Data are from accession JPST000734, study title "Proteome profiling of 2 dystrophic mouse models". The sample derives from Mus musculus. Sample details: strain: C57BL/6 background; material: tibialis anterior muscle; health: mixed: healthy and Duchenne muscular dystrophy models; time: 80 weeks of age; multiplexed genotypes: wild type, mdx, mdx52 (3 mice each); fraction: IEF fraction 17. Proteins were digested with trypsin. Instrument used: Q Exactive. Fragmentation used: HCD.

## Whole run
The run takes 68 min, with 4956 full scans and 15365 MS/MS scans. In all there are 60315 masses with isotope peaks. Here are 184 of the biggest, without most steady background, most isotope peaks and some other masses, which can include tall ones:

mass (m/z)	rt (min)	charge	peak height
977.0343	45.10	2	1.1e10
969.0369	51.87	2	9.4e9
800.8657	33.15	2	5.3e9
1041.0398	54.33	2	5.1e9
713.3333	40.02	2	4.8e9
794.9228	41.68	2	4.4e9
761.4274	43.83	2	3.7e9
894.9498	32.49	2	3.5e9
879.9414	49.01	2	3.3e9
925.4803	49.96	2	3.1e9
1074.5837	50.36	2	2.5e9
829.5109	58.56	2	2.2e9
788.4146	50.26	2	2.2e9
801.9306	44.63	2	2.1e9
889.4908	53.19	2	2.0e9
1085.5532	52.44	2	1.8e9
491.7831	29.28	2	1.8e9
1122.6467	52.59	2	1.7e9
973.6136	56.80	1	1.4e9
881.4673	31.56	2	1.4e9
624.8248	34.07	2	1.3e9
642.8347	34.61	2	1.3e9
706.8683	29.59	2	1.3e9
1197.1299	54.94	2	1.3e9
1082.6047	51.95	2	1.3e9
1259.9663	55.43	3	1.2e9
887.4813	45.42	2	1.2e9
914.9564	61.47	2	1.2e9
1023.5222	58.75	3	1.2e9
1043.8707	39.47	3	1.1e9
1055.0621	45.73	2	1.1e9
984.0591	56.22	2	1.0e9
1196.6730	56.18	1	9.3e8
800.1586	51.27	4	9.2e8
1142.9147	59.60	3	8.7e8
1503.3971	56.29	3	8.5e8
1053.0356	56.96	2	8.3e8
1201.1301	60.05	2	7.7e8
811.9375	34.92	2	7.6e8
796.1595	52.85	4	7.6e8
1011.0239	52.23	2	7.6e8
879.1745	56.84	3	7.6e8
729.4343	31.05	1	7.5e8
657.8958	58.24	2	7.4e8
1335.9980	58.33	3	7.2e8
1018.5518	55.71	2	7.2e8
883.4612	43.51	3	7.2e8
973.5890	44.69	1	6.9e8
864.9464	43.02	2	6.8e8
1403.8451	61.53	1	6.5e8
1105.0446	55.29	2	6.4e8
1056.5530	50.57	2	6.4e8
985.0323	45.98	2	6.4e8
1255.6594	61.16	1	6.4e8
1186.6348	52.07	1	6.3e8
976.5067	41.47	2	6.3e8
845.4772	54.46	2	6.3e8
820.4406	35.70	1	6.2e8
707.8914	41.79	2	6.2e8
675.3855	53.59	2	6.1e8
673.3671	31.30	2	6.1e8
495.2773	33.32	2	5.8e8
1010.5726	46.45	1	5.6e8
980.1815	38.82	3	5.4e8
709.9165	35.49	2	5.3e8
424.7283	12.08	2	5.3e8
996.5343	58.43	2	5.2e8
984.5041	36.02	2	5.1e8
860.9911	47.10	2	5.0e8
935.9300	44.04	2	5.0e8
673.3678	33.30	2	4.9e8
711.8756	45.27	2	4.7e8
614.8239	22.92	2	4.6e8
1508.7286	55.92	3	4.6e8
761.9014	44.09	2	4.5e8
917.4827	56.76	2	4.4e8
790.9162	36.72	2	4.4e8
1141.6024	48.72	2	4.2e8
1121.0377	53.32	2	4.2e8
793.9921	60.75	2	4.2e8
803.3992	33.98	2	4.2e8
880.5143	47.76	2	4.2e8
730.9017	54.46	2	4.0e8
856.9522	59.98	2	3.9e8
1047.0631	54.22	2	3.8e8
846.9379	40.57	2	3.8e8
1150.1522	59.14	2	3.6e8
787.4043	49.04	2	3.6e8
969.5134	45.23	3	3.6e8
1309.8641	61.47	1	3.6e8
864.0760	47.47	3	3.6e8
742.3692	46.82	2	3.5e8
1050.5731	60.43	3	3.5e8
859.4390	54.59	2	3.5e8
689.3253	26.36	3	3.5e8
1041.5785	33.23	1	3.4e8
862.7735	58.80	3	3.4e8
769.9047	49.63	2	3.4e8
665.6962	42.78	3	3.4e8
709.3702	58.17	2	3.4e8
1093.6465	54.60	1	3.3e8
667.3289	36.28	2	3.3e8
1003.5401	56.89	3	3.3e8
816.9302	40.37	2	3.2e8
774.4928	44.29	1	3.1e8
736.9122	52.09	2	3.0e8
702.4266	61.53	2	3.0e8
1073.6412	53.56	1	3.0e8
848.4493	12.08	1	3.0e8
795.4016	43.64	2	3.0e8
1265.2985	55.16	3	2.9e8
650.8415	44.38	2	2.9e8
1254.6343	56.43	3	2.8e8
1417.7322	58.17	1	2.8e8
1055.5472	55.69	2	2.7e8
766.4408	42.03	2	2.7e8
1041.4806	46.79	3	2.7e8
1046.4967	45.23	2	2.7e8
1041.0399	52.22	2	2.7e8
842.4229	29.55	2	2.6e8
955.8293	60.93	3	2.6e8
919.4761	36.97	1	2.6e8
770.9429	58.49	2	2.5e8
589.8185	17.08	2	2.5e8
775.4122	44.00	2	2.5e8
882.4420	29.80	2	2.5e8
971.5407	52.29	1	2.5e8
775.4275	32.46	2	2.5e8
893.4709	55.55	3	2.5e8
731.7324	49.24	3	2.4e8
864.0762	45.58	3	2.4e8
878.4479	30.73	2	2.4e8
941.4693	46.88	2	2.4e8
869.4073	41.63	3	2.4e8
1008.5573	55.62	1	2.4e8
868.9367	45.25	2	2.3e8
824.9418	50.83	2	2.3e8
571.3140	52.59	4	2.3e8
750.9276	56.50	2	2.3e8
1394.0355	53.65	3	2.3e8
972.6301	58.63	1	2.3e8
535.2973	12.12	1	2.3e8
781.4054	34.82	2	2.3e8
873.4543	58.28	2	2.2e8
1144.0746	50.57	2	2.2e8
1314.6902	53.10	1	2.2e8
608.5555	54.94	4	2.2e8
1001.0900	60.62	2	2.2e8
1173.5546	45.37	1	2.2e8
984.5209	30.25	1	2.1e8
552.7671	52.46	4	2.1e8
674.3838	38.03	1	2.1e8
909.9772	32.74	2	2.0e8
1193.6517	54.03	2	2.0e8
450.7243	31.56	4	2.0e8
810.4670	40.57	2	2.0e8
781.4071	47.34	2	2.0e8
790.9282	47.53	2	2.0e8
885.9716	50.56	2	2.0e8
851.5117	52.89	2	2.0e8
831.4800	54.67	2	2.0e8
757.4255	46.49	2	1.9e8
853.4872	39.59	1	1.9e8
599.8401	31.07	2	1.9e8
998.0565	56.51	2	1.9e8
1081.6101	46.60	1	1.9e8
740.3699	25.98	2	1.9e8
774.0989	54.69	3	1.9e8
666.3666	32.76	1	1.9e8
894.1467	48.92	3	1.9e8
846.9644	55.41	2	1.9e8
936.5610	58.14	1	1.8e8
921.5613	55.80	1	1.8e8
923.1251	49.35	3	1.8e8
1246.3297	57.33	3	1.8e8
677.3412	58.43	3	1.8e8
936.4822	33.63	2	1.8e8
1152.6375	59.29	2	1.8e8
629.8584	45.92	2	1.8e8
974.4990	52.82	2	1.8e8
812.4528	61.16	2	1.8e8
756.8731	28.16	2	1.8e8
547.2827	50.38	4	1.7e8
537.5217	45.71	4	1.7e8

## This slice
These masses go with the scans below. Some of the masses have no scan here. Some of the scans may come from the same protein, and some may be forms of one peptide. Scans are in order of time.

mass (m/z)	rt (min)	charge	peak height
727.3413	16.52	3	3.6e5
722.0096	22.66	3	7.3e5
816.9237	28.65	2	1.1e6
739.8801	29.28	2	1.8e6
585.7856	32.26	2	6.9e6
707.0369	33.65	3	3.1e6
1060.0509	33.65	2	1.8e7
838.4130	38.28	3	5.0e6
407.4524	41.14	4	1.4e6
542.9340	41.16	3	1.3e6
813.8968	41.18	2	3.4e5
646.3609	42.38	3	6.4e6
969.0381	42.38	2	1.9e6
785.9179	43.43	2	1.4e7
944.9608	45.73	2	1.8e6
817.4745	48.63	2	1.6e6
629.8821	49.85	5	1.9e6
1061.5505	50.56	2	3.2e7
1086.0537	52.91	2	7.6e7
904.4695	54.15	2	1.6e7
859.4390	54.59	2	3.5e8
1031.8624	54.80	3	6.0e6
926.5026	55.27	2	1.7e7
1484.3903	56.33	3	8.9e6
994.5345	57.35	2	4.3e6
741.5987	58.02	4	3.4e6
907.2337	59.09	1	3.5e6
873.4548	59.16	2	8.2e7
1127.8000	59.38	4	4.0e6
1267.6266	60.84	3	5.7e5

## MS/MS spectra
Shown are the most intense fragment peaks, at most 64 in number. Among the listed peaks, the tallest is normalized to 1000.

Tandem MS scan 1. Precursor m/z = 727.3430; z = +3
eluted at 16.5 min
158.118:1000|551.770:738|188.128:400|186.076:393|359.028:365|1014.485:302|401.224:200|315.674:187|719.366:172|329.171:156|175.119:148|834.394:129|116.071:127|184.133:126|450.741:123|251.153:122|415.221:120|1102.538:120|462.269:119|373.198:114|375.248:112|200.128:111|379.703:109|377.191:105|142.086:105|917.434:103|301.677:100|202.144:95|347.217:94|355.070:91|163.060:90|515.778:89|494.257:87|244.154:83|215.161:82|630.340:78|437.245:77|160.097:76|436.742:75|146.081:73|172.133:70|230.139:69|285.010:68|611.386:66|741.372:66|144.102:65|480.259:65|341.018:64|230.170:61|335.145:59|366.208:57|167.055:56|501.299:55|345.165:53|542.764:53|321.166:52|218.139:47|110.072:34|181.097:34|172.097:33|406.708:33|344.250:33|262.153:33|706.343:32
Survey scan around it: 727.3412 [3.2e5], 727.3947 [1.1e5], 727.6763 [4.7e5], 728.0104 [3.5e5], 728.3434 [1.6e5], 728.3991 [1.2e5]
Fragment assignments: 175.119 -> y1; 262.153 -> y2; 462.269 -> y4; 719.366 -> y6; 834.394 -> y7; 501.299 -> b2; 251.153 -> b2++; 630.340 -> b3; 315.674 -> b3++; 379.703 -> b4++; 415.221 -> b5++; 450.741 -> b6++; 494.257 -> b7++; 1102.538 -> b8; 551.770 -> b8++; 917.434 -> y8-CH4SO; 1014.485 -> y9-CH4SO; 741.372 -> b4-NH3; 406.708 -> b5-NH3++; 542.764 -> b8-H2O++; 230.170 -> cleaved tag
Best match: (+229.16)-RDEQAASDPM(+15.99)DQETVSR (0.99)

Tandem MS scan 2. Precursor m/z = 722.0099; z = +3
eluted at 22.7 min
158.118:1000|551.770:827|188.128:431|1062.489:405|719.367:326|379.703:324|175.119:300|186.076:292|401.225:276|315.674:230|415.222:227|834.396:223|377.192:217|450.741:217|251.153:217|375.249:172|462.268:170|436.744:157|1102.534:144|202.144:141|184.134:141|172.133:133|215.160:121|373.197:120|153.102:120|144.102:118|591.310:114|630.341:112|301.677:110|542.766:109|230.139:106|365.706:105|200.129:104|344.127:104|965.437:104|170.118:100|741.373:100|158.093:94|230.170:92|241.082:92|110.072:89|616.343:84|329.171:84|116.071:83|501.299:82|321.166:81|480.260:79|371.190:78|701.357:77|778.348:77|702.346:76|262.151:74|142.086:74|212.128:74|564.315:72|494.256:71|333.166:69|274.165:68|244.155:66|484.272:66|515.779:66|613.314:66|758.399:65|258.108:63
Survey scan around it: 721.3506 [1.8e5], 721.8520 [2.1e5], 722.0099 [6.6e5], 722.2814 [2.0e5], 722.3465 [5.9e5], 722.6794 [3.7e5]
Relative to scan 1, this peptide measures about 16.00 Da lighter. Shared peaks include scan 1's b7++, b8, b8++, y1, y2, y4, y6 and y7.
Fragment assignments: 175.119 -> y1; 262.151 -> y2; 462.268 -> y4; 591.310 -> y5; 719.367 -> y6; 834.396 -> y7; 965.437 -> y8; 1062.489 -> y9; 501.299 -> b2; 251.153 -> b2++; 630.341 -> b3; 315.674 -> b3++; 758.399 -> b4; 379.703 -> b4++; 415.222 -> b5++; 450.741 -> b6++; 494.256 -> b7++; 1102.534 -> b8; 551.770 -> b8++; 158.093 -> y1-NH3; 701.357 -> y6-H2O; 702.346 -> y6-NH3; 484.272 -> b2-NH3; 613.314 -> b3-NH3; 741.373 -> b4-NH3; 371.190 -> b4-NH3++; 542.766 -> b8-H2O++; 778.348 -> b12-H2O++; 258.108 -> internal EQ; 344.127 -> internal DPM; 230.170 -> cleaved tag
Best match: (+229.16)-RDEQAASDPMDQETVSR (0.99)

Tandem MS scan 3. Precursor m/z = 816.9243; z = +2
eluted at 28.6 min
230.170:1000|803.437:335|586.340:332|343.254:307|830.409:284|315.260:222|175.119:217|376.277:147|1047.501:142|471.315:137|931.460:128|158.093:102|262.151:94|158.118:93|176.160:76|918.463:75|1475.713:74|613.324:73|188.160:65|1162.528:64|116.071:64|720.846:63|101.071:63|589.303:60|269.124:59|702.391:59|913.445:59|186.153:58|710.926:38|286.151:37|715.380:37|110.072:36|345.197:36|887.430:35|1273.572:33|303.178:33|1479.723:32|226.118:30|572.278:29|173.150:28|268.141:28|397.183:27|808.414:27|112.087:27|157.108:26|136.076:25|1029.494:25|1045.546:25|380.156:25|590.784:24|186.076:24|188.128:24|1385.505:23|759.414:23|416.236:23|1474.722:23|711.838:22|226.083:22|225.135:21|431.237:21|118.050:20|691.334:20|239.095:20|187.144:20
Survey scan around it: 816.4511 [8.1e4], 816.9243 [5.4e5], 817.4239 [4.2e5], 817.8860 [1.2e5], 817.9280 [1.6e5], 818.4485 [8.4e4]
Fragment assignments: 175.119 -> y1; 303.178 -> y2; 431.237 -> y3; 589.303 -> y5; 702.391 -> y6; 803.437 -> y7; 918.463 -> y8; 1047.501 -> y9; 1162.528 -> y10; 343.254 -> b1; 471.315 -> b2; 586.340 -> b3; 715.380 -> b4; 830.409 -> b5; 931.460 -> b6; 157.108 -> y1-H2O; 158.093 -> y1-NH3; 286.151 -> y2-NH3; 572.278 -> y5-NH3; 1029.494 -> y9-H2O; 1273.572 -> y11-NH3; 913.445 -> b6-H2O; 315.260 -> a1; 808.414 -> prec-NH3++; 101.071 -> immonium Q; 112.087 -> immonium R-NH3; 230.170 -> cleaved tag
Best match: (+229.16)-IQDEDTIGTQQR (0.99)

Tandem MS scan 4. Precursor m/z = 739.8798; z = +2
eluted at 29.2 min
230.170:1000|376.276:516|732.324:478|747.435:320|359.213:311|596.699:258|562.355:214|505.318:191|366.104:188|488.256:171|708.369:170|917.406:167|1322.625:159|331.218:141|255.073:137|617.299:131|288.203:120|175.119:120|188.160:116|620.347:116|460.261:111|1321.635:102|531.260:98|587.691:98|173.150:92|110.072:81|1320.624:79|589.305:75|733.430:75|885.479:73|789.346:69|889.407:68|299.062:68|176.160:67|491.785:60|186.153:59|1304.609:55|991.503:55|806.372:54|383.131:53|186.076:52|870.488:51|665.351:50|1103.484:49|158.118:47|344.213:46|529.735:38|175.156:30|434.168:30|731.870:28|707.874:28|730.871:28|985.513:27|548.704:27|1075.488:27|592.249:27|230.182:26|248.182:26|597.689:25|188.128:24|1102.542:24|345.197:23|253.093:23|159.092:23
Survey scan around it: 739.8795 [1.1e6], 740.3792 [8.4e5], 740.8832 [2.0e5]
Fragment assignments: 376.276 -> y1; 562.355 -> y2; 747.435 -> y4; 991.503 -> y6; 359.213 -> b1; 488.256 -> b2; 617.299 -> b3; 732.324 -> b4; 789.346 -> b5; 917.406 -> b6; 1103.484 -> b7; 1102.542 -> y7-H2O; 331.218 -> a1; 460.261 -> a2; 589.305 -> a3; 889.407 -> a6; 1075.488 -> a7; 730.871 -> prec-H2O++; 159.092 -> immonium W; 230.170 -> cleaved tag
Best match: (+229.16)-EEEDGQWK(+229.16) (0.99)

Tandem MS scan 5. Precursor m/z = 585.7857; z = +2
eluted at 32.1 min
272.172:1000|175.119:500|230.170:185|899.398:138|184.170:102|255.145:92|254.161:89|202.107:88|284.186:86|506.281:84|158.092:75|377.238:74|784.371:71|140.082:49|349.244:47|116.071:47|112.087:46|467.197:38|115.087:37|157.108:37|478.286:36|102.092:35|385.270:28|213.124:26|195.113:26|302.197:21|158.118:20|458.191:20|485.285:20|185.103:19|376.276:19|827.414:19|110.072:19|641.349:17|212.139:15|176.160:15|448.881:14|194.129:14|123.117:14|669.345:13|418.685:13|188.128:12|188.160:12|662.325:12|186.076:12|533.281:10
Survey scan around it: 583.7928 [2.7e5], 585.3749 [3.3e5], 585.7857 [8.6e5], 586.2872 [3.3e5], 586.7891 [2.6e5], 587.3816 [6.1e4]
Fragment assignments: 175.119 -> y1; 272.172 -> y2; 377.238 -> b1; 506.281 -> b2; 669.345 -> b3; 784.371 -> b4; 899.398 -> b5; 157.108 -> y1-H2O; 158.092 -> y1-NH3; 254.161 -> y2-H2O; 255.145 -> y2-NH3; 349.244 -> a1; 478.286 -> a2; 641.349 -> a3; 112.087 -> immonium R-NH3; 230.170 -> cleaved tag
Best match: (+229.16)-FEYDDPR (0.99)

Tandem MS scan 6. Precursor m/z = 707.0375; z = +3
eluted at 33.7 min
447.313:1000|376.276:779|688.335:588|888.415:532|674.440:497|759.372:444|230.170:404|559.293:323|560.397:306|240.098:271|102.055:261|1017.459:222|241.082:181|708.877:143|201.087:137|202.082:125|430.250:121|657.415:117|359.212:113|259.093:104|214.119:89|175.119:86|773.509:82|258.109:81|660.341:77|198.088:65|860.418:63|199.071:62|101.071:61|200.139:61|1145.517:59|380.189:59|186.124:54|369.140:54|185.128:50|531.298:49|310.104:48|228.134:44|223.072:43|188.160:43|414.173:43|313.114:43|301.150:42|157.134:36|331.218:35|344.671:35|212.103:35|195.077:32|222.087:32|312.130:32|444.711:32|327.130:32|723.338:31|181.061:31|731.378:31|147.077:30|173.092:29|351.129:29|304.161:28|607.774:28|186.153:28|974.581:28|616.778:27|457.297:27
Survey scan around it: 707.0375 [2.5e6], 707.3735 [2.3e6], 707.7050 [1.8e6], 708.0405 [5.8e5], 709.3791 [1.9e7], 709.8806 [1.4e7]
Fragment assignments: 376.276 -> y1; 447.313 -> y2; 560.397 -> y3; 674.440 -> y4; 773.509 -> y5; 974.581 -> y7; 359.212 -> b1; 430.250 -> b2; 559.293 -> b3; 688.335 -> b4; 759.372 -> b5; 888.415 -> b6; 1017.459 -> b7; 1145.517 -> b8; 657.415 -> y4-NH3; 331.218 -> a1; 531.298 -> a3; 660.341 -> a4; 731.378 -> a5; 860.418 -> a6; 157.134 -> internal LA-CO; 173.092 -> internal AE-CO; 185.128 -> internal LA; 186.124 -> internal NV-CO; 200.139 -> internal NL-CO; 201.087 -> internal AE; 202.082 -> internal SN; 214.119 -> internal NV; 228.134 -> internal NL; 240.098 -> internal EQ-H2O; 241.082 -> internal EE-H2O; 258.109 -> internal EQ; 259.093 -> internal EE; 301.150 -> internal SNV; 101.071 -> immonium Q; 102.055 -> immonium E; 230.170 -> cleaved tag
Best match: (+229.16)-Q(+0.98)AEEAEEQSNVNLAK(+229.16) (0.99)

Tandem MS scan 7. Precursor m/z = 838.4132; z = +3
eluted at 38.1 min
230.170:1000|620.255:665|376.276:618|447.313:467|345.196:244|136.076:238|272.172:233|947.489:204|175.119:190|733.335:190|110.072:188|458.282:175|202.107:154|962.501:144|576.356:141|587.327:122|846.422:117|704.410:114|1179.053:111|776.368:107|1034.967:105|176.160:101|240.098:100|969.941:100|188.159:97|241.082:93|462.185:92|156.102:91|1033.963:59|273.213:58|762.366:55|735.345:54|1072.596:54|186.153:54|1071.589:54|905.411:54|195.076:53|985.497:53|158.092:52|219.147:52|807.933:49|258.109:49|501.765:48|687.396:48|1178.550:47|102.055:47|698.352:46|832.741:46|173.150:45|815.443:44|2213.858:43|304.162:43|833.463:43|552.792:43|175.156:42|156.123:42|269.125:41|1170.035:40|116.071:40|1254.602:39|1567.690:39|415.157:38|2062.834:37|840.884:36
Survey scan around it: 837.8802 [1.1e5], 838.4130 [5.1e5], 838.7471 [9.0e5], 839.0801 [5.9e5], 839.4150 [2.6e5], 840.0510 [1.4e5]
Fragment assignments: 376.276 -> y1; 447.313 -> y2; 576.356 -> y3; 704.410 -> y4; 833.463 -> y5; 962.501 -> y6; 1254.602 -> y8; 947.489 -> y13++; 345.196 -> b1; 620.255 -> b3; 733.335 -> b4; 846.422 -> b5; 501.765 -> b6++; 776.368 -> b10++; 840.884 -> b11++; 905.411 -> b12++; 1033.963 -> b14++; 815.443 -> y5-H2O; 985.497 -> b6-NH3; 832.741 -> prec-NH3+++; 240.098 -> internal EQ-H2O; 258.109 -> internal EQ; 102.055 -> immonium E; 136.076 -> immonium Y; 230.170 -> cleaved tag
Best match: (+229.16)-DC(+57.02)DLLREQYEEEQEAK(+229.16) (0.99)

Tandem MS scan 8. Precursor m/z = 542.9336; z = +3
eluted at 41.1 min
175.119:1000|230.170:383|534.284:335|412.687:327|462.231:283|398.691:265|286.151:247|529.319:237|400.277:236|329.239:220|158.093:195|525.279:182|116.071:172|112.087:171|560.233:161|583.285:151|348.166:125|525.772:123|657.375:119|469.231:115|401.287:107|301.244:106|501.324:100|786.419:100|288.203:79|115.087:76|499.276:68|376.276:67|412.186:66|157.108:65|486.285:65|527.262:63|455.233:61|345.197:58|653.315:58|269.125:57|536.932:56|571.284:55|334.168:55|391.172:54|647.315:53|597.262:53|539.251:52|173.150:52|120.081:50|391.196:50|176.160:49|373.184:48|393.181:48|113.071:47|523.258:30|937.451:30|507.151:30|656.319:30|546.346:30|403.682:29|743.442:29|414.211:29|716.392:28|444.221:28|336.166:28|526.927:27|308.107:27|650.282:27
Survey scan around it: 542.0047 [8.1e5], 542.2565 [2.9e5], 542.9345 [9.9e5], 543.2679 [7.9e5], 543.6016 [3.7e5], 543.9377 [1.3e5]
Fragment assignments: 175.119 -> y1; 391.196 -> y3; 462.231 -> y4; 329.239 -> b1; 400.277 -> b2; 529.319 -> b3; 657.375 -> b4; 937.451 -> b6; 157.108 -> y1-H2O; 158.093 -> y1-NH3; 286.151 -> y2-H2O; 373.184 -> y3-H2O; 444.221 -> y4-H2O; 560.233 -> y5-NH3; 301.244 -> a1; 501.324 -> a3; 536.932 -> prec-H2O+++; 112.087 -> immonium R-NH3; 230.170 -> cleaved tag
Best match: (+229.16)-VAEQELLDASER plus a calcium ion in place of two protons (+37.947 Da), site not determined (0.90)

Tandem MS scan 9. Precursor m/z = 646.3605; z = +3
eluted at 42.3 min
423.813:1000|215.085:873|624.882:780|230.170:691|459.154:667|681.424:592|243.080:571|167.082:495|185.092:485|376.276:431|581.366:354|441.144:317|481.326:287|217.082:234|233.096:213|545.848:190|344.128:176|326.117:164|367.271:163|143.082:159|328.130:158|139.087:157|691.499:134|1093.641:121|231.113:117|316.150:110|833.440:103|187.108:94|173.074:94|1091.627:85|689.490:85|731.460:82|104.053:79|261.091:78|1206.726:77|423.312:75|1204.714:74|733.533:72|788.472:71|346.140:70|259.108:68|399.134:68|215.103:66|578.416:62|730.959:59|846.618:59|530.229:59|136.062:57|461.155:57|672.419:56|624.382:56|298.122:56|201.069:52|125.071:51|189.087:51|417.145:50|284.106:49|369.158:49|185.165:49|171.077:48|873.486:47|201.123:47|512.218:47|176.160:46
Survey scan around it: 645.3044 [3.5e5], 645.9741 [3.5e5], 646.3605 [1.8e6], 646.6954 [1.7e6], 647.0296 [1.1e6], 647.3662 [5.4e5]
Fragment assignments: 376.276 -> y1; 733.533 -> y2; 367.271 -> y2++; 846.618 -> y3; 423.813 -> y3++; 481.326 -> y4++; 545.848 -> y5++; 581.366 -> y6++; 624.882 -> y7++; 681.424 -> y8++; 730.959 -> y9++; 788.472 -> y10++; 261.091 -> b2; 672.419 -> y8-H2O++; 243.080 -> b2-H2O; 344.128 -> b3-H2O; 459.154 -> b4-H2O; 233.096 -> a2; 187.108 -> internal DV-CO; 189.087 -> internal TD-CO; 201.123 -> internal LS; 215.103 -> internal DV; 217.082 -> internal TD; 316.150 -> internal TDV; 104.053 -> immonium M; 230.170 -> cleaved tag; 731.460 -> y9++ isotope
Best match: (+42.01)-SMTDVLSAEDIK(+229.16)K(+229.16) (0.99)

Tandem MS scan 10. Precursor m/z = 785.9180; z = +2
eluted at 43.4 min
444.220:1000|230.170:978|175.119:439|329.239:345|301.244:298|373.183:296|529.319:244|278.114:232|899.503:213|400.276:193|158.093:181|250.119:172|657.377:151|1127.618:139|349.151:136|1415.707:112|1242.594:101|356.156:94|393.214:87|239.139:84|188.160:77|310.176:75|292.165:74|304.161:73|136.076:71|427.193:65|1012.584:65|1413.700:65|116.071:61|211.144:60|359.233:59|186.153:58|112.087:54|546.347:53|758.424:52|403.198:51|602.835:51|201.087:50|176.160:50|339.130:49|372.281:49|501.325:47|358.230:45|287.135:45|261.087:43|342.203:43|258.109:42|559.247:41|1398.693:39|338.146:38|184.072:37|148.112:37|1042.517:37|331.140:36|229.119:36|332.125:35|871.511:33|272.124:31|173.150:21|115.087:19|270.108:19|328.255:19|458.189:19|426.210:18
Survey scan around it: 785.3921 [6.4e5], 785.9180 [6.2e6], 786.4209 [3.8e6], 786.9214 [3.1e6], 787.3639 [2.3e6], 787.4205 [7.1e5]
Compared with scan 8, this peptide measures about 55.96 Da lighter. The peaks in common include scan 8's b1, b2, b3, b4 and y1.
Fragment assignments: 175.119 -> y1; 304.161 -> y2; 373.183 -> y3; 444.220 -> y4; 559.247 -> y5; 393.214 -> y7++; 1042.517 -> y9; 1242.594 -> y11; 329.239 -> b1; 400.276 -> b2; 529.319 -> b3; 657.377 -> b4; 899.503 -> b6; 1012.584 -> b7; 1127.618 -> b8; 158.093 -> y1-NH3; 287.135 -> y2-NH3; 356.156 -> y3-NH3; 426.210 -> y4-H2O; 427.193 -> y4-NH3; 301.244 -> a1; 372.281 -> a2; 501.325 -> a3; 871.511 -> a6; 201.087 -> internal AE; 229.119 -> internal LD; 258.109 -> internal EQ; 270.108 -> internal AS(-18.01)E; 342.203 -> internal LLD; 458.189 -> internal AEQE; 112.087 -> immonium R-NH3; 230.170 -> cleaved tag
Best match: (+229.16)-VAEQELLDAS(-18.01)ER (0.90)

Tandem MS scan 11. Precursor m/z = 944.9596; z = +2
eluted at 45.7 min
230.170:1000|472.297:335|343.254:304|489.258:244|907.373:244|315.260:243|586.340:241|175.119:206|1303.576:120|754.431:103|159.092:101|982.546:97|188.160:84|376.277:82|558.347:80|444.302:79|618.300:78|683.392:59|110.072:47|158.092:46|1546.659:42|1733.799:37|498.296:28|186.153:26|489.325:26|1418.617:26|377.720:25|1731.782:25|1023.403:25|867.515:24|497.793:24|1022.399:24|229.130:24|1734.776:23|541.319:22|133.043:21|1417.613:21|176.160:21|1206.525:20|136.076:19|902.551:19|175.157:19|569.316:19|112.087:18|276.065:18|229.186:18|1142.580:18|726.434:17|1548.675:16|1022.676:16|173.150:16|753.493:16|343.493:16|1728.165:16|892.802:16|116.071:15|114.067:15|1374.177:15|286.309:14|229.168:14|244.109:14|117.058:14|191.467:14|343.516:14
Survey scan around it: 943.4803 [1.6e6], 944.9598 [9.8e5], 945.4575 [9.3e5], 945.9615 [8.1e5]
Fragment assignments: 175.119 -> y1; 489.258 -> y4; 618.300 -> y5; 907.373 -> y7; 1022.399 -> y8; 1206.525 -> y10; 1303.576 -> y11; 1417.613 -> y12; 1546.659 -> y13; 343.254 -> b1; 472.297 -> b2; 586.340 -> b3; 683.392 -> b4; 754.431 -> b5; 867.515 -> b6; 982.546 -> b7; 1142.580 -> b8; 158.092 -> y1-NH3; 229.130 -> y2-NH3; 569.316 -> b3-NH3; 315.260 -> a1; 444.302 -> a2; 558.347 -> a3; 726.434 -> a5; 244.109 -> internal GW; 276.065 -> internal DC(+57.02); 112.087 -> immonium R-NH3; 133.043 -> immonium C(cam); 159.092 -> immonium W; 230.170 -> cleaved tag; 1023.403 -> y8 isotope; 1418.617 -> y12 isotope
Best match: (+229.16)-IENPALDC(+57.02)EEGWAR (0.99)

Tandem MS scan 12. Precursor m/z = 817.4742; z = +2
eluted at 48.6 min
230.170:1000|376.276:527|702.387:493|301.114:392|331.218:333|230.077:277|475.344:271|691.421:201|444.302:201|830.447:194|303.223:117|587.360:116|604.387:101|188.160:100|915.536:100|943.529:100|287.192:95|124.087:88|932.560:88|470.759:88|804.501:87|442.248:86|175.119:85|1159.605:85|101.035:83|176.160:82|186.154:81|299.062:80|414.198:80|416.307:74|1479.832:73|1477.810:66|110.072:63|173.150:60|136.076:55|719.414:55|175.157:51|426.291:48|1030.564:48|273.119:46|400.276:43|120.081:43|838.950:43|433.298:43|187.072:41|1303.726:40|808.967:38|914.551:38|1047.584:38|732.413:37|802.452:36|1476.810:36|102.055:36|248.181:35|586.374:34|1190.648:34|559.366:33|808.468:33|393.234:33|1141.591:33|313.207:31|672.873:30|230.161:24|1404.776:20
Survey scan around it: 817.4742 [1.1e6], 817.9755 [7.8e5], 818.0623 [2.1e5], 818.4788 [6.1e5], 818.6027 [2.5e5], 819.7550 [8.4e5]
Fragment assignments: 376.276 -> y1; 475.344 -> y2; 604.387 -> y3; 691.421 -> y4; 804.501 -> y5; 932.560 -> y6; 1047.584 -> y7; 1190.648 -> y8; 1303.726 -> y9; 331.218 -> b1; 444.302 -> b2; 587.360 -> b3; 702.387 -> b4; 830.447 -> b5; 943.529 -> b6; 1030.564 -> b7; 1159.605 -> b8; 586.374 -> y3-H2O; 914.551 -> y6-H2O; 915.536 -> y6-NH3; 426.291 -> b2-H2O; 1141.591 -> b8-H2O; 303.223 -> a1; 416.307 -> a2; 559.366 -> a3; 802.452 -> a5; 808.468 -> prec-H2O++; 808.967 -> prec-NH3++; 102.055 -> immonium E; 230.170 -> cleaved tag
Best match: (+229.16)-TLE(+14.02)DQLSEVK(+229.16) (0.90)

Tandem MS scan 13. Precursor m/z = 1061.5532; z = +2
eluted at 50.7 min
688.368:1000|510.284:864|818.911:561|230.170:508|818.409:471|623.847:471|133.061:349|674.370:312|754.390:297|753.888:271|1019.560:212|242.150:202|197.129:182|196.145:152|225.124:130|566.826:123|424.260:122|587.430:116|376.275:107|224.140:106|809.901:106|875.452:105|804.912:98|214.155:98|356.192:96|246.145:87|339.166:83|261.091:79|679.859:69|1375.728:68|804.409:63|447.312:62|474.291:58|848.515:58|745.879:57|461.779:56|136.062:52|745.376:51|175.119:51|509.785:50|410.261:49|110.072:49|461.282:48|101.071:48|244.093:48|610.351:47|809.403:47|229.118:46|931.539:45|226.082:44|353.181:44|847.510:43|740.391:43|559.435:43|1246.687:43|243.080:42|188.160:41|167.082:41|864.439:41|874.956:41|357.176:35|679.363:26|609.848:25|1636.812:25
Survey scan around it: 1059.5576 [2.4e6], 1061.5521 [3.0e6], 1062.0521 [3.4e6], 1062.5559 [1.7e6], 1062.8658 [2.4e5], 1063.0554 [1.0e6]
Fragment assignments: 133.061 -> y1; 246.145 -> y2; 587.430 -> b1; 847.510 -> b3; 1019.560 -> b5; 1246.687 -> b7; 623.847 -> b7++; 1375.728 -> b8; 688.368 -> b8++; 753.888 -> b9++; 818.409 -> b10++; 874.956 -> b11++; 229.118 -> y2-NH3; 356.192 -> y3-H2O; 357.176 -> y3-NH3; 679.363 -> b8-H2O++; 679.859 -> b8-NH3++; 745.376 -> b9-NH3++; 809.403 -> b10-H2O++; 809.901 -> b10-NH3++; 559.435 -> a1; 101.071 -> immonium Q; 230.170 -> cleaved tag; 745.879 -> b9-NH3++ isotope; 754.390 -> b9++ isotope; 818.911 -> b10++ isotope
Best match: (+229.16)-K(+229.16)MEGDLNEMEIQLN (0.99)

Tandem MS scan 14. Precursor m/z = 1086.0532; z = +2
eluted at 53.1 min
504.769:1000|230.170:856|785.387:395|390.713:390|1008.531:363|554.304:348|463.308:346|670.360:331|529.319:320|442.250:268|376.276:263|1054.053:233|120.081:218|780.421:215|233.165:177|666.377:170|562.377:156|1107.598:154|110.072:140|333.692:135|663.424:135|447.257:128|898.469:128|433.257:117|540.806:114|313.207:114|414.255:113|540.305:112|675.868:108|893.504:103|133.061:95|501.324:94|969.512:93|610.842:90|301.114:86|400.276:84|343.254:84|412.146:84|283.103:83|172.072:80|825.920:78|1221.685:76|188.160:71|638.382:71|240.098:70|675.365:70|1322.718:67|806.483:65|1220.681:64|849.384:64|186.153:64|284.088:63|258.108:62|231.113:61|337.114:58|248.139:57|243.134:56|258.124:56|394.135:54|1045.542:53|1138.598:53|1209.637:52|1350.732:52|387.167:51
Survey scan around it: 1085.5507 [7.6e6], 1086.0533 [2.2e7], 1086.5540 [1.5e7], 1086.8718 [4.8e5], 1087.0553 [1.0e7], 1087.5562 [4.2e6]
Fragment assignments: 376.276 -> y1; 463.308 -> y2; 562.377 -> y3; 663.424 -> y4; 806.483 -> y5; 1138.598 -> y8; 1209.637 -> y9; 1322.718 -> y10; 849.384 -> b5; 442.250 -> b2-CH4SO; 670.360 -> b4-CH4SO; 785.387 -> b5-CH4SO; 898.469 -> b6-CH4SO; 969.512 -> b7-CH4SO; 1054.053 -> prec-CH4SO++; 230.170 -> cleaved tag
Best match: (+229.16)-M(+15.99)EIDDLASNME(+14.02)TVSK(+229.16) (0.40) or other (0.60)

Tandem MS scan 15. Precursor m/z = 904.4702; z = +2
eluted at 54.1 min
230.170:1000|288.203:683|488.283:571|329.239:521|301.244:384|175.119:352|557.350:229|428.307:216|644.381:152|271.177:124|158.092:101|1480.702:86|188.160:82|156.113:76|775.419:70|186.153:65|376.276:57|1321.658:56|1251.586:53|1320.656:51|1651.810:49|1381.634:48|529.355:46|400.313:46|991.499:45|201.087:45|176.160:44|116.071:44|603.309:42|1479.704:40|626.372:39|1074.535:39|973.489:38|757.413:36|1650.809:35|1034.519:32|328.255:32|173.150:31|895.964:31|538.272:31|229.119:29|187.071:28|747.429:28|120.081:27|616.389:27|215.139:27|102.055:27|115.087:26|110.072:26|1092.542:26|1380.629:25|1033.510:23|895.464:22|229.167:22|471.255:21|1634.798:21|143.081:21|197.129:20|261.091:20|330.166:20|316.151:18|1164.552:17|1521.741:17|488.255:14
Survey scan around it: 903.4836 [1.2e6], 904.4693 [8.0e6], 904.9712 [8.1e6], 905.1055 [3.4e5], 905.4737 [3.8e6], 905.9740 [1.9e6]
Fragment assignments: 175.119 -> y1; 288.203 -> y2; 488.283 -> y4; 603.309 -> y5; 1033.510 -> y9; 1164.552 -> y10; 1251.586 -> y11; 1380.629 -> y12; 1479.704 -> y13; 329.239 -> b1; 428.307 -> b2; 557.350 -> b3; 644.381 -> b4; 775.419 -> b5; 991.499 -> b7; 1092.542 -> b8; 1320.656 -> b10; 158.092 -> y1-NH3; 271.177 -> y2-NH3; 471.255 -> y4-NH3; 626.372 -> b4-H2O; 757.413 -> b5-H2O; 973.489 -> b7-H2O; 1074.535 -> b8-H2O; 301.244 -> a1; 400.313 -> a2; 529.355 -> a3; 616.389 -> a4; 747.429 -> a5; 895.464 -> prec-H2O++; 895.964 -> prec-NH3++; 187.071 -> internal DA; 197.129 -> internal TL-H2O; 201.087 -> internal AE; 215.139 -> internal TL; 229.119 -> internal VE; 261.091 -> internal MQ(+0.98); 316.151 -> internal VES; 330.166 -> internal TLD; 102.055 -> immonium E; 230.170 -> cleaved tag; 1321.658 -> b10 isotope
Best match: (+229.16)-VVESMQ(+0.98)STLDAEIR (0.95)

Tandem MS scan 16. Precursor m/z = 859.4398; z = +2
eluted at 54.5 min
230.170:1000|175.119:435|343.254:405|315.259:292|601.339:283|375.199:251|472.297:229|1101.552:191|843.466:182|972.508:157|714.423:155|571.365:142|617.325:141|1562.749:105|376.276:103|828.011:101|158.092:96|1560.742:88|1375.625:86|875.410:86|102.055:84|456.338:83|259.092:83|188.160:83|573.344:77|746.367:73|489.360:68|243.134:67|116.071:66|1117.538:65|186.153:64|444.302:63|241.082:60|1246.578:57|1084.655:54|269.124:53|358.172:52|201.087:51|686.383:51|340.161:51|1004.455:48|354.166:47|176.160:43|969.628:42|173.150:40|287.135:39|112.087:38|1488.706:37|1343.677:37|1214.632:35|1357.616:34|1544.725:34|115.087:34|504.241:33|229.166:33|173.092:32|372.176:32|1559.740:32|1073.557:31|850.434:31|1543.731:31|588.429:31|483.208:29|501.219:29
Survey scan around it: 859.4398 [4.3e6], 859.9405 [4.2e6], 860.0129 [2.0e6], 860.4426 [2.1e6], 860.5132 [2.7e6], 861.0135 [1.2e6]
Fragment assignments: 175.119 -> y1; 375.199 -> y3; 504.241 -> y4; 617.325 -> y5; 746.367 -> y6; 875.410 -> y7; 1004.455 -> y8; 1117.538 -> y9; 1246.578 -> y10; 1375.625 -> y11; 343.254 -> b1; 472.297 -> b2; 601.339 -> b3; 714.423 -> b4; 843.466 -> b5; 972.508 -> b6; 1101.552 -> b7; 1214.632 -> b8; 1343.677 -> b9; 158.092 -> y1-NH3; 287.135 -> y2-NH3; 358.172 -> y3-NH3; 1357.616 -> y11-H2O; 315.259 -> a1; 444.302 -> a2; 573.344 -> a3; 1073.557 -> a7; 850.434 -> prec-H2O++; 173.092 -> internal EA-CO; 201.087 -> internal EA; 241.082 -> internal EE-H2O; 243.134 -> internal EL; 259.092 -> internal EE; 354.166 -> internal EEL-H2O; 372.176 -> internal EEL; 501.219 -> internal EELE; 102.055 -> immonium E; 112.087 -> immonium R-NH3; 230.170 -> cleaved tag
Best match: (+229.16)-IEELEEEIEAER (0.50) or (+229.16)-IEELEEELEAER (0.50)

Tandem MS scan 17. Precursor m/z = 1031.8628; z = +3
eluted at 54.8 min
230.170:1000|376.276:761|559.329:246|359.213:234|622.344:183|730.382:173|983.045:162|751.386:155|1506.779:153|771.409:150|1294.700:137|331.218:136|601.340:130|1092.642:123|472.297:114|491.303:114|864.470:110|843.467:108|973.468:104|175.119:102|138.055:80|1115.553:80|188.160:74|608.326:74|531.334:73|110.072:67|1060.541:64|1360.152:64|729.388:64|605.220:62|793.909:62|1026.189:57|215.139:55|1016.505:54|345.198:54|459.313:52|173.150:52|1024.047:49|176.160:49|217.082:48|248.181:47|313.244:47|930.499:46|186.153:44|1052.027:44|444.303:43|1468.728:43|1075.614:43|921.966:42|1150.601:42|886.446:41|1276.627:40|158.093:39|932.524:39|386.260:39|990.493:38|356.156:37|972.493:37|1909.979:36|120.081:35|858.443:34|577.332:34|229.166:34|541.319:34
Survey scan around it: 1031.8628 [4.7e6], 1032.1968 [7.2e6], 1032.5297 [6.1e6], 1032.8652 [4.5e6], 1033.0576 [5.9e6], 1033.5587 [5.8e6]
Fragment assignments: 376.276 -> y1; 491.303 -> y2; 622.344 -> y3; 751.386 -> y4; 864.470 -> y5; 1150.601 -> y8; 359.213 -> b1; 472.297 -> b2; 601.340 -> b3; 730.382 -> b4; 843.467 -> b5; 930.499 -> b6; 608.326 -> b8++; 729.388 -> b10++; 793.909 -> b11++; 886.446 -> b14++; 921.966 -> b15++; 972.493 -> b16++; 1115.553 -> b19++; 331.218 -> a1; 444.303 -> a2; 1026.189 -> prec-NH3+++; 217.082 -> internal SE; 230.170 -> cleaved tag
Best match: (+229.16)-ELEEISERLEEAGGATSAQIEMN(+0.98)K(+229.16) (0.99)

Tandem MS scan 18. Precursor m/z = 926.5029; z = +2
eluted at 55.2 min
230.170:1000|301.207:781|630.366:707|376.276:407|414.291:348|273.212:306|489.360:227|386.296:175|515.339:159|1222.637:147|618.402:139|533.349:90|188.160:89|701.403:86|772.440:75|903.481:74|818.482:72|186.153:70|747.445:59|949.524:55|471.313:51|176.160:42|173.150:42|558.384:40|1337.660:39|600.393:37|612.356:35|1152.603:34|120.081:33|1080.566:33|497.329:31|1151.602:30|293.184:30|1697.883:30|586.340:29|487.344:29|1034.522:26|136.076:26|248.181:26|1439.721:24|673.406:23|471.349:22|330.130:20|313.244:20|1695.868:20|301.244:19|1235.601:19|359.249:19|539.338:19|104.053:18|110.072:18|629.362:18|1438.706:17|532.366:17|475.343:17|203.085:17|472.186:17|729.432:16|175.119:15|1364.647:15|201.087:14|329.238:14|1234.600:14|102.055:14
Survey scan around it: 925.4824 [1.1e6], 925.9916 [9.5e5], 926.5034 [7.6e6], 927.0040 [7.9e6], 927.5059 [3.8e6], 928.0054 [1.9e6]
Fragment assignments: 376.276 -> y1; 489.360 -> y2; 618.402 -> y3; 747.445 -> y4; 818.482 -> y5; 949.524 -> y6; 1080.566 -> y7; 1151.602 -> y8; 1222.637 -> y9; 1337.660 -> y10; 1438.706 -> y11; 301.207 -> b1; 414.291 -> b2; 515.339 -> b3; 630.366 -> b4; 701.403 -> b5; 772.440 -> b6; 903.481 -> b7; 1034.522 -> b8; 1234.600 -> b10; 359.249 -> y1-NH3; 471.349 -> y2-H2O; 600.393 -> y3-H2O; 729.432 -> y4-H2O; 497.329 -> b3-H2O; 612.356 -> b4-H2O; 273.212 -> a1; 386.296 -> a2; 487.344 -> a3; 673.406 -> a5; 201.087 -> internal AE; 203.085 -> internal AM; 330.130 -> internal AEE; 102.055 -> immonium E; 104.053 -> immonium M; 230.170 -> cleaved tag; 1152.603 -> y8 isotope; 1235.601 -> b10 isotope; 1439.721 -> y11 isotope
Best match: (+229.16)-AITDAAMMAEELK(+229.16) (0.99)

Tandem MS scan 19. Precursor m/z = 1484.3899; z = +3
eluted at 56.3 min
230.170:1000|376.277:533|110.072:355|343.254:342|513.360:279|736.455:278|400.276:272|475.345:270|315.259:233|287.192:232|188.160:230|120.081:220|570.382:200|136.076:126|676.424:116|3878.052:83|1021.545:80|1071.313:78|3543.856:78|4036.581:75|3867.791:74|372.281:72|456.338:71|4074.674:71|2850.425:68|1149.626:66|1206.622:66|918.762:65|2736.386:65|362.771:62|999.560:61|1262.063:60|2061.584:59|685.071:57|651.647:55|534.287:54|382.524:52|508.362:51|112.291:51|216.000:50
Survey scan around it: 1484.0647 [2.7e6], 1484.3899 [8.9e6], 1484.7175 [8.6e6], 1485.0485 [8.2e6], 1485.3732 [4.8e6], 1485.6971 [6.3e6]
Fragment assignments: 376.277 -> y1; 475.345 -> y2; 736.455 -> y4; 343.254 -> b1; 456.338 -> b2; 513.360 -> b3; 676.424 -> b4; 1021.545 -> b7; 315.259 -> a1; 110.072 -> immonium H; 120.081 -> immonium F; 136.076 -> immonium Y; 230.170 -> cleaved tag
Best match: (+229.16)-ILGYTEDQVVSC(+57.02)DFNSNSHSSTFDAGAGIALNDNFVK(+229.16) (0.90)

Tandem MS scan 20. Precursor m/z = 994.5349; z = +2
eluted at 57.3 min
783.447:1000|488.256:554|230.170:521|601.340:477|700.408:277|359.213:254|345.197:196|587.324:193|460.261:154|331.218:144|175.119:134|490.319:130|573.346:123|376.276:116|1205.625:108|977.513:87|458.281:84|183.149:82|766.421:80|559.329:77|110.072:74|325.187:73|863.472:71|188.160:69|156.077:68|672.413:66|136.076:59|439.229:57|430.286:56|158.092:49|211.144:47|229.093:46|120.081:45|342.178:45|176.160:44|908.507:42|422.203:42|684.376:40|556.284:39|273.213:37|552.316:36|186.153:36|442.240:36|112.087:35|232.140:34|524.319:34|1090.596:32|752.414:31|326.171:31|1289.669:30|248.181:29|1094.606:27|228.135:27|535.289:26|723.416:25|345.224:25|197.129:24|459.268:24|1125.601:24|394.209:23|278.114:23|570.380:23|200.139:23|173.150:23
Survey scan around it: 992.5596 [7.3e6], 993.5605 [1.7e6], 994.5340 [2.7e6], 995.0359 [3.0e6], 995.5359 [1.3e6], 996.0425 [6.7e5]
Fragment assignments: 175.119 -> y1; 232.140 -> y2; 345.224 -> y3; 459.268 -> y4; 783.447 -> y7; 1125.601 -> y10; 359.213 -> b1; 488.256 -> b2; 601.340 -> b3; 700.408 -> b4; 863.472 -> b5; 977.513 -> b6; 1090.596 -> b7; 1205.625 -> b8; 158.092 -> y1-NH3; 442.240 -> y4-NH3; 556.284 -> y5-NH3; 766.421 -> y7-NH3; 331.218 -> a1; 460.261 -> a2; 573.346 -> a3; 672.413 -> a4; 183.149 -> internal PL-CO; 200.139 -> internal NL-CO; 211.144 -> internal PL; 228.135 -> internal NL; 229.093 -> internal NN; 278.114 -> internal YN; 325.187 -> internal PLN; 326.171 -> internal LDP; 342.178 -> internal LNN; 439.229 -> internal PLNN; 552.316 -> internal PLNNL; 112.087 -> immonium R-NH3; 136.076 -> immonium Y; 230.170 -> cleaved tag
Best match: (+229.16)-EELVYNLDPLNNLGR (0.99)

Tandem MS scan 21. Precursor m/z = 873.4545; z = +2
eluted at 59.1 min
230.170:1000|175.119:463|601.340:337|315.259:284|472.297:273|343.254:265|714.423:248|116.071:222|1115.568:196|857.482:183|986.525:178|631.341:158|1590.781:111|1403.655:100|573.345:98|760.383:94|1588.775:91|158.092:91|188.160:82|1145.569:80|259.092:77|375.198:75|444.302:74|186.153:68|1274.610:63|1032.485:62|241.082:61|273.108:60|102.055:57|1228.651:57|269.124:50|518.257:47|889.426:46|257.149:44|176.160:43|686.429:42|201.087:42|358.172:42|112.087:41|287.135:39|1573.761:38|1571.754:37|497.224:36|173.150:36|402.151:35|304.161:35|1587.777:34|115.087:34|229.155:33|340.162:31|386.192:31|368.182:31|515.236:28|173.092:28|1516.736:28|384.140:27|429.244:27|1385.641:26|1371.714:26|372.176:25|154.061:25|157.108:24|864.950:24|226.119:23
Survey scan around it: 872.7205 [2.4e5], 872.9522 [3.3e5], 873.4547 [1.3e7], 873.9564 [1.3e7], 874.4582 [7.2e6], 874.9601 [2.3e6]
Fragment assignments: 175.119 -> y1; 304.161 -> y2; 375.198 -> y3; 518.257 -> y4; 631.341 -> y5; 760.383 -> y6; 889.426 -> y7; 1032.485 -> y8; 1145.569 -> y9; 1274.610 -> y10; 1403.655 -> y11; 343.254 -> b1; 472.297 -> b2; 601.340 -> b3; 714.423 -> b4; 857.482 -> b5; 986.525 -> b6; 1115.568 -> b7; 1228.651 -> b8; 1371.714 -> b9; 157.108 -> y1-H2O; 158.092 -> y1-NH3; 287.135 -> y2-NH3; 358.172 -> y3-NH3; 1385.641 -> y11-H2O; 315.259 -> a1; 444.302 -> a2; 573.345 -> a3; 686.429 -> a4; 173.092 -> internal AE-CO; 201.087 -> internal AE; 229.155 -> internal LE(+14.02)-CO; 241.082 -> internal EE-H2O; 257.149 -> internal LE(+14.02); 259.092 -> internal EE; 273.108 -> internal E(+14.02)E; 368.182 -> internal ELE(+14.02)-H2O; 372.176 -> internal EEL; 384.140 -> internal E(+14.02)EE-H2O; 386.192 -> internal ELE(+14.02); 402.151 -> internal E(+14.02)EE; 515.236 -> internal EELE(+14.02); 102.055 -> immonium E; 112.087 -> immonium R-NH3; 230.170 -> cleaved tag
Best match: (+229.16)-IEELE(+14.02)EEIE(+14.02)AER (0.45) or (+229.16)-IEELE(+14.02)EELE(+14.02)AER (0.45)

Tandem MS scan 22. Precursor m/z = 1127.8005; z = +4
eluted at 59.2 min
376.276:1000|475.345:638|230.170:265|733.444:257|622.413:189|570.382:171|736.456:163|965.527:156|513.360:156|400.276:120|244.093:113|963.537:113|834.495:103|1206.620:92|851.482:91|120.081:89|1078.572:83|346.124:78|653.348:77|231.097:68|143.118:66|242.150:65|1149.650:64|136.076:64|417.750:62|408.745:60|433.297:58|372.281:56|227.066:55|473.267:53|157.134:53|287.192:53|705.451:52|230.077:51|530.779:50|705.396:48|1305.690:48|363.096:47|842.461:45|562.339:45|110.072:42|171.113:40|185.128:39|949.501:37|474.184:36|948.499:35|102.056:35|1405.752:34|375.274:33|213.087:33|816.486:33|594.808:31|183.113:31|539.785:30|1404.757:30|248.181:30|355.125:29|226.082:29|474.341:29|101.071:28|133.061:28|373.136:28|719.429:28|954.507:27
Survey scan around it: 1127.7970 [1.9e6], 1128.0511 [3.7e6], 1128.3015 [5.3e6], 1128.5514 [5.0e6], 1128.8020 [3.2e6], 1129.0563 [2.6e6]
Compared with scan 19, the neutral mass is about 57.03 Da heavier. Shared peaks include that scan's y1, y2 and y4. Shifted by that mass: scan 19's b1 to 400.276 (b2 here), b2 to 513.360 (b3 here), b3 to 570.382 (b4 here), b4 to 733.444 (b5 here), b7 to 1078.572 (b8 here).
Fragment assignments: 376.276 -> y1; 475.345 -> y2; 622.413 -> y3; 736.456 -> y4; 851.482 -> y5; 965.527 -> y6; 1149.650 -> y8; 287.192 -> b1; 400.276 -> b2; 513.360 -> b3; 570.382 -> b4; 733.444 -> b5; 834.495 -> b6; 963.537 -> b7; 1078.572 -> b8; 1206.620 -> b9; 1305.690 -> b10; 1404.757 -> b11; 719.429 -> y4-NH3; 948.499 -> y6-NH3; 816.486 -> b6-H2O; 372.281 -> a2; 705.451 -> a5; 143.118 -> internal LG-CO; 157.134 -> internal IA-CO; 171.113 -> internal LG; 185.128 -> internal IA; 213.087 -> internal TE-H2O; 230.077 -> internal ND; 231.097 -> internal TE; 242.150 -> internal AGI; 244.093 -> internal DQ; 346.124 -> internal TED; 355.125 -> internal EDQ-H2O; 363.096 -> internal SC(+57.02)D; 373.136 -> internal EDQ; 474.184 -> internal TEDQ; 101.071 -> immonium Q; 102.056 -> immonium E; 110.072 -> immonium H; 120.081 -> immonium F; 136.076 -> immonium Y; 230.170 -> cleaved tag; 949.501 -> y6-NH3 isotope; 1405.752 -> b11 isotope
Best match: (+229.16)-GILGYTEDQVVSC(+57.02)DFNSNSHSSTFDAGAGIALNDNFVK(+229.16) (0.90)

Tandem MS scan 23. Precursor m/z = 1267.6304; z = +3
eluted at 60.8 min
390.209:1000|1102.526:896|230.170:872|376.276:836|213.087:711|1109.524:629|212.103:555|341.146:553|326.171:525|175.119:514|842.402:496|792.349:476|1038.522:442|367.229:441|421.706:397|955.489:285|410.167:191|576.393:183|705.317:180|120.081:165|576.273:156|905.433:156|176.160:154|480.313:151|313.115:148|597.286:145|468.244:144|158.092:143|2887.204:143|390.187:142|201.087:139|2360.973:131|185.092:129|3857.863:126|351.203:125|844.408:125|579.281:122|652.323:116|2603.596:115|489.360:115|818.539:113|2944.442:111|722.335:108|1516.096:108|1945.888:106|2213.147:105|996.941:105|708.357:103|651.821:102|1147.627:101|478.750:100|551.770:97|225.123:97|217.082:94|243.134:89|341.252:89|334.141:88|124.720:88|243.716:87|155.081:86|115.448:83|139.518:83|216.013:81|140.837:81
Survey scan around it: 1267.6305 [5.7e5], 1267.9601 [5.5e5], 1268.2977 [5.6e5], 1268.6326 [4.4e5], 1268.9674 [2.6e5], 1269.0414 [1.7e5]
Fragment assignments: 175.119 -> y1; 390.209 -> y3; 576.273 -> y5; 705.317 -> y6; 792.349 -> y7; 905.433 -> y8; 1109.524 -> y10; 367.229 -> b1; 480.313 -> b2; 842.402 -> b5; 421.706 -> b5++; 955.489 -> b6; 1102.526 -> b7; 551.770 -> b7++; 158.092 -> y1-NH3; 1038.522 -> b7-CH4SO; 185.092 -> internal PD-CO; 201.087 -> internal AE; 212.103 -> internal PN; 213.087 -> internal PD; 217.082 -> internal ES; 225.123 -> internal EL-H2O; 243.134 -> internal EL; 326.171 -> internal IPD; 341.146 -> internal PNE; 468.244 -> internal PDLAA; 597.286 -> internal PDLAAE; 120.081 -> immonium F; 230.170 -> cleaved tag
Best match: (+229.16)-HLSC(+57.02)DLM(+15.99)PNESIPDLAAELVQLGFISEADQSR (0.90)

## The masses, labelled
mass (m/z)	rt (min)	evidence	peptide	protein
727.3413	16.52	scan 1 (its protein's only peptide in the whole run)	(+229.16)-RDEQAASDPM(+15.99)DQETVSR	Mon2 (rests on one peptide)
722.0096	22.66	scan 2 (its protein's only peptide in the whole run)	(+229.16)-RDEQAASDPMDQETVSR	Mon2 (rests on one peptide)
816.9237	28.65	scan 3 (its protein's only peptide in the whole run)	(+229.16)-IQDEDTIGTQQR	R3hdm1 (rests on one peptide)
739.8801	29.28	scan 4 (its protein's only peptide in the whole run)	(+229.16)-EEEDGQWK(+229.16)	Sec13 (rests on one peptide)
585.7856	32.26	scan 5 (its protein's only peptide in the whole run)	(+229.16)-FEYDDPR	Cyp2d22 (rests on one peptide)
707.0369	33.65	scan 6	(+229.16)-Q(+0.98)AEEAEEQSNVNLAK(+229.16)	Myh4 (or a close relative)
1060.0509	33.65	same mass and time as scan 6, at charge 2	(+229.16)-Q(+0.98)AEEAEEQSNVNLAK(+229.16)	Myh4 (or a close relative)
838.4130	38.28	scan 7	(+229.16)-DC(+57.02)DLLREQYEEEQEAK(+229.16)	Myh4 (or a close relative)
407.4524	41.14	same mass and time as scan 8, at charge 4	(+229.16)-VAEQELLDASER, carrying a calcium ion in place of two protons (+37.947 Da) at an undetermined site	Myh4
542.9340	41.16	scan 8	(+229.16)-VAEQELLDASER with a calcium ion in place of two protons (+37.947 Da); the site is not settled	Myh4
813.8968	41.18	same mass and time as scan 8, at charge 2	(+229.16)-VAEQELLDASER, carrying a calcium ion in place of two protons (+37.947 Da) at an undetermined site	Myh4
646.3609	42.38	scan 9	(+42.01)-SMTDVLSAEDIK(+229.16)K(+229.16)	Pvalb
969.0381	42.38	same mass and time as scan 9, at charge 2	(+42.01)-SMTDVLSAEDIK(+229.16)K(+229.16)	Pvalb
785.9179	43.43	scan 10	(+229.16)-VAEQELLDAS(-18.01)ER	Myh4
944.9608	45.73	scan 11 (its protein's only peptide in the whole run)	(+229.16)-IENPALDC(+57.02)EEGWAR	Ifit2 (rests on one peptide)
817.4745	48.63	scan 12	(+229.16)-TLE(+14.02)DQLSEVK(+229.16)	Myh4
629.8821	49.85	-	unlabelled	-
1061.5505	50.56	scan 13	(+229.16)-K(+229.16)MEGDLNEMEIQLN	Myh4 (or a close relative)
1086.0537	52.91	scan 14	(+229.16)-M(+15.99)EIDDLASNME(+14.02)TVSK(+229.16) (only a guess)	Myh4, if the peptide is right
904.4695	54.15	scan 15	(+229.16)-VVESMQ(+0.98)STLDAEIR	Myh4 (or a close relative)
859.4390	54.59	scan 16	(+229.16)-IEELEEEIEAER (I or L uncertain)	Myh4 (or a close relative)
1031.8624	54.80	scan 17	(+229.16)-ELEEISERLEEAGGATSAQIEMN(+0.98)K(+229.16)	Myh4 (or a close relative)
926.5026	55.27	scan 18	(+229.16)-AITDAAMMAEELK(+229.16)	Myh4 (or a close relative)
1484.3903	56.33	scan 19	(+229.16)-ILGYTEDQVVSC(+57.02)DFNSNSHSSTFDAGAGIALNDNFVK(+229.16)	Gapdh
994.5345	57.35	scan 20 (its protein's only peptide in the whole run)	(+229.16)-EELVYNLDPLNNLGR	C4b (rests on one peptide)
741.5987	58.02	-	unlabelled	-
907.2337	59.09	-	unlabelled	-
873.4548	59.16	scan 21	(+229.16)-IEELE(+14.02)EEIE(+14.02)AER (I or L uncertain)	Myh4 (or a close relative)
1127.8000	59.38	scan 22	(+229.16)-GILGYTEDQVVSC(+57.02)DFNSNSHSSTFDAGAGIALNDNFVK(+229.16)	Gapdh
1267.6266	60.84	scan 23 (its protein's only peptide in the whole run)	(+229.16)-HLSC(+57.02)DLM(+15.99)PNESIPDLAAELVQLGFISEADQSR	Nrbp1 (rests on one peptide)

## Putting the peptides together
- Scans 6, 7, 8, 10, 12, 13, 15, 16, 17, 18 and 21: 9 peptides of Myosin-4 (Myh4, Q5SX39). These scans cover residues 1119-1130, 1146-1169, 1255-1264, 1343-1358, 1597-1610, 1621-1634, 1705-1716, 1762-1774 and 1885-1899 of its 1939 residues. 7 of the peptides could also come from a close relative. Scan 14 may belong here too.
- Scans 19 and 22: 2 peptides of Glyceraldehyde-3-phosphate dehydrogenase (Gapdh, P16858). These scans cover residues 270-307 of its 333 residues.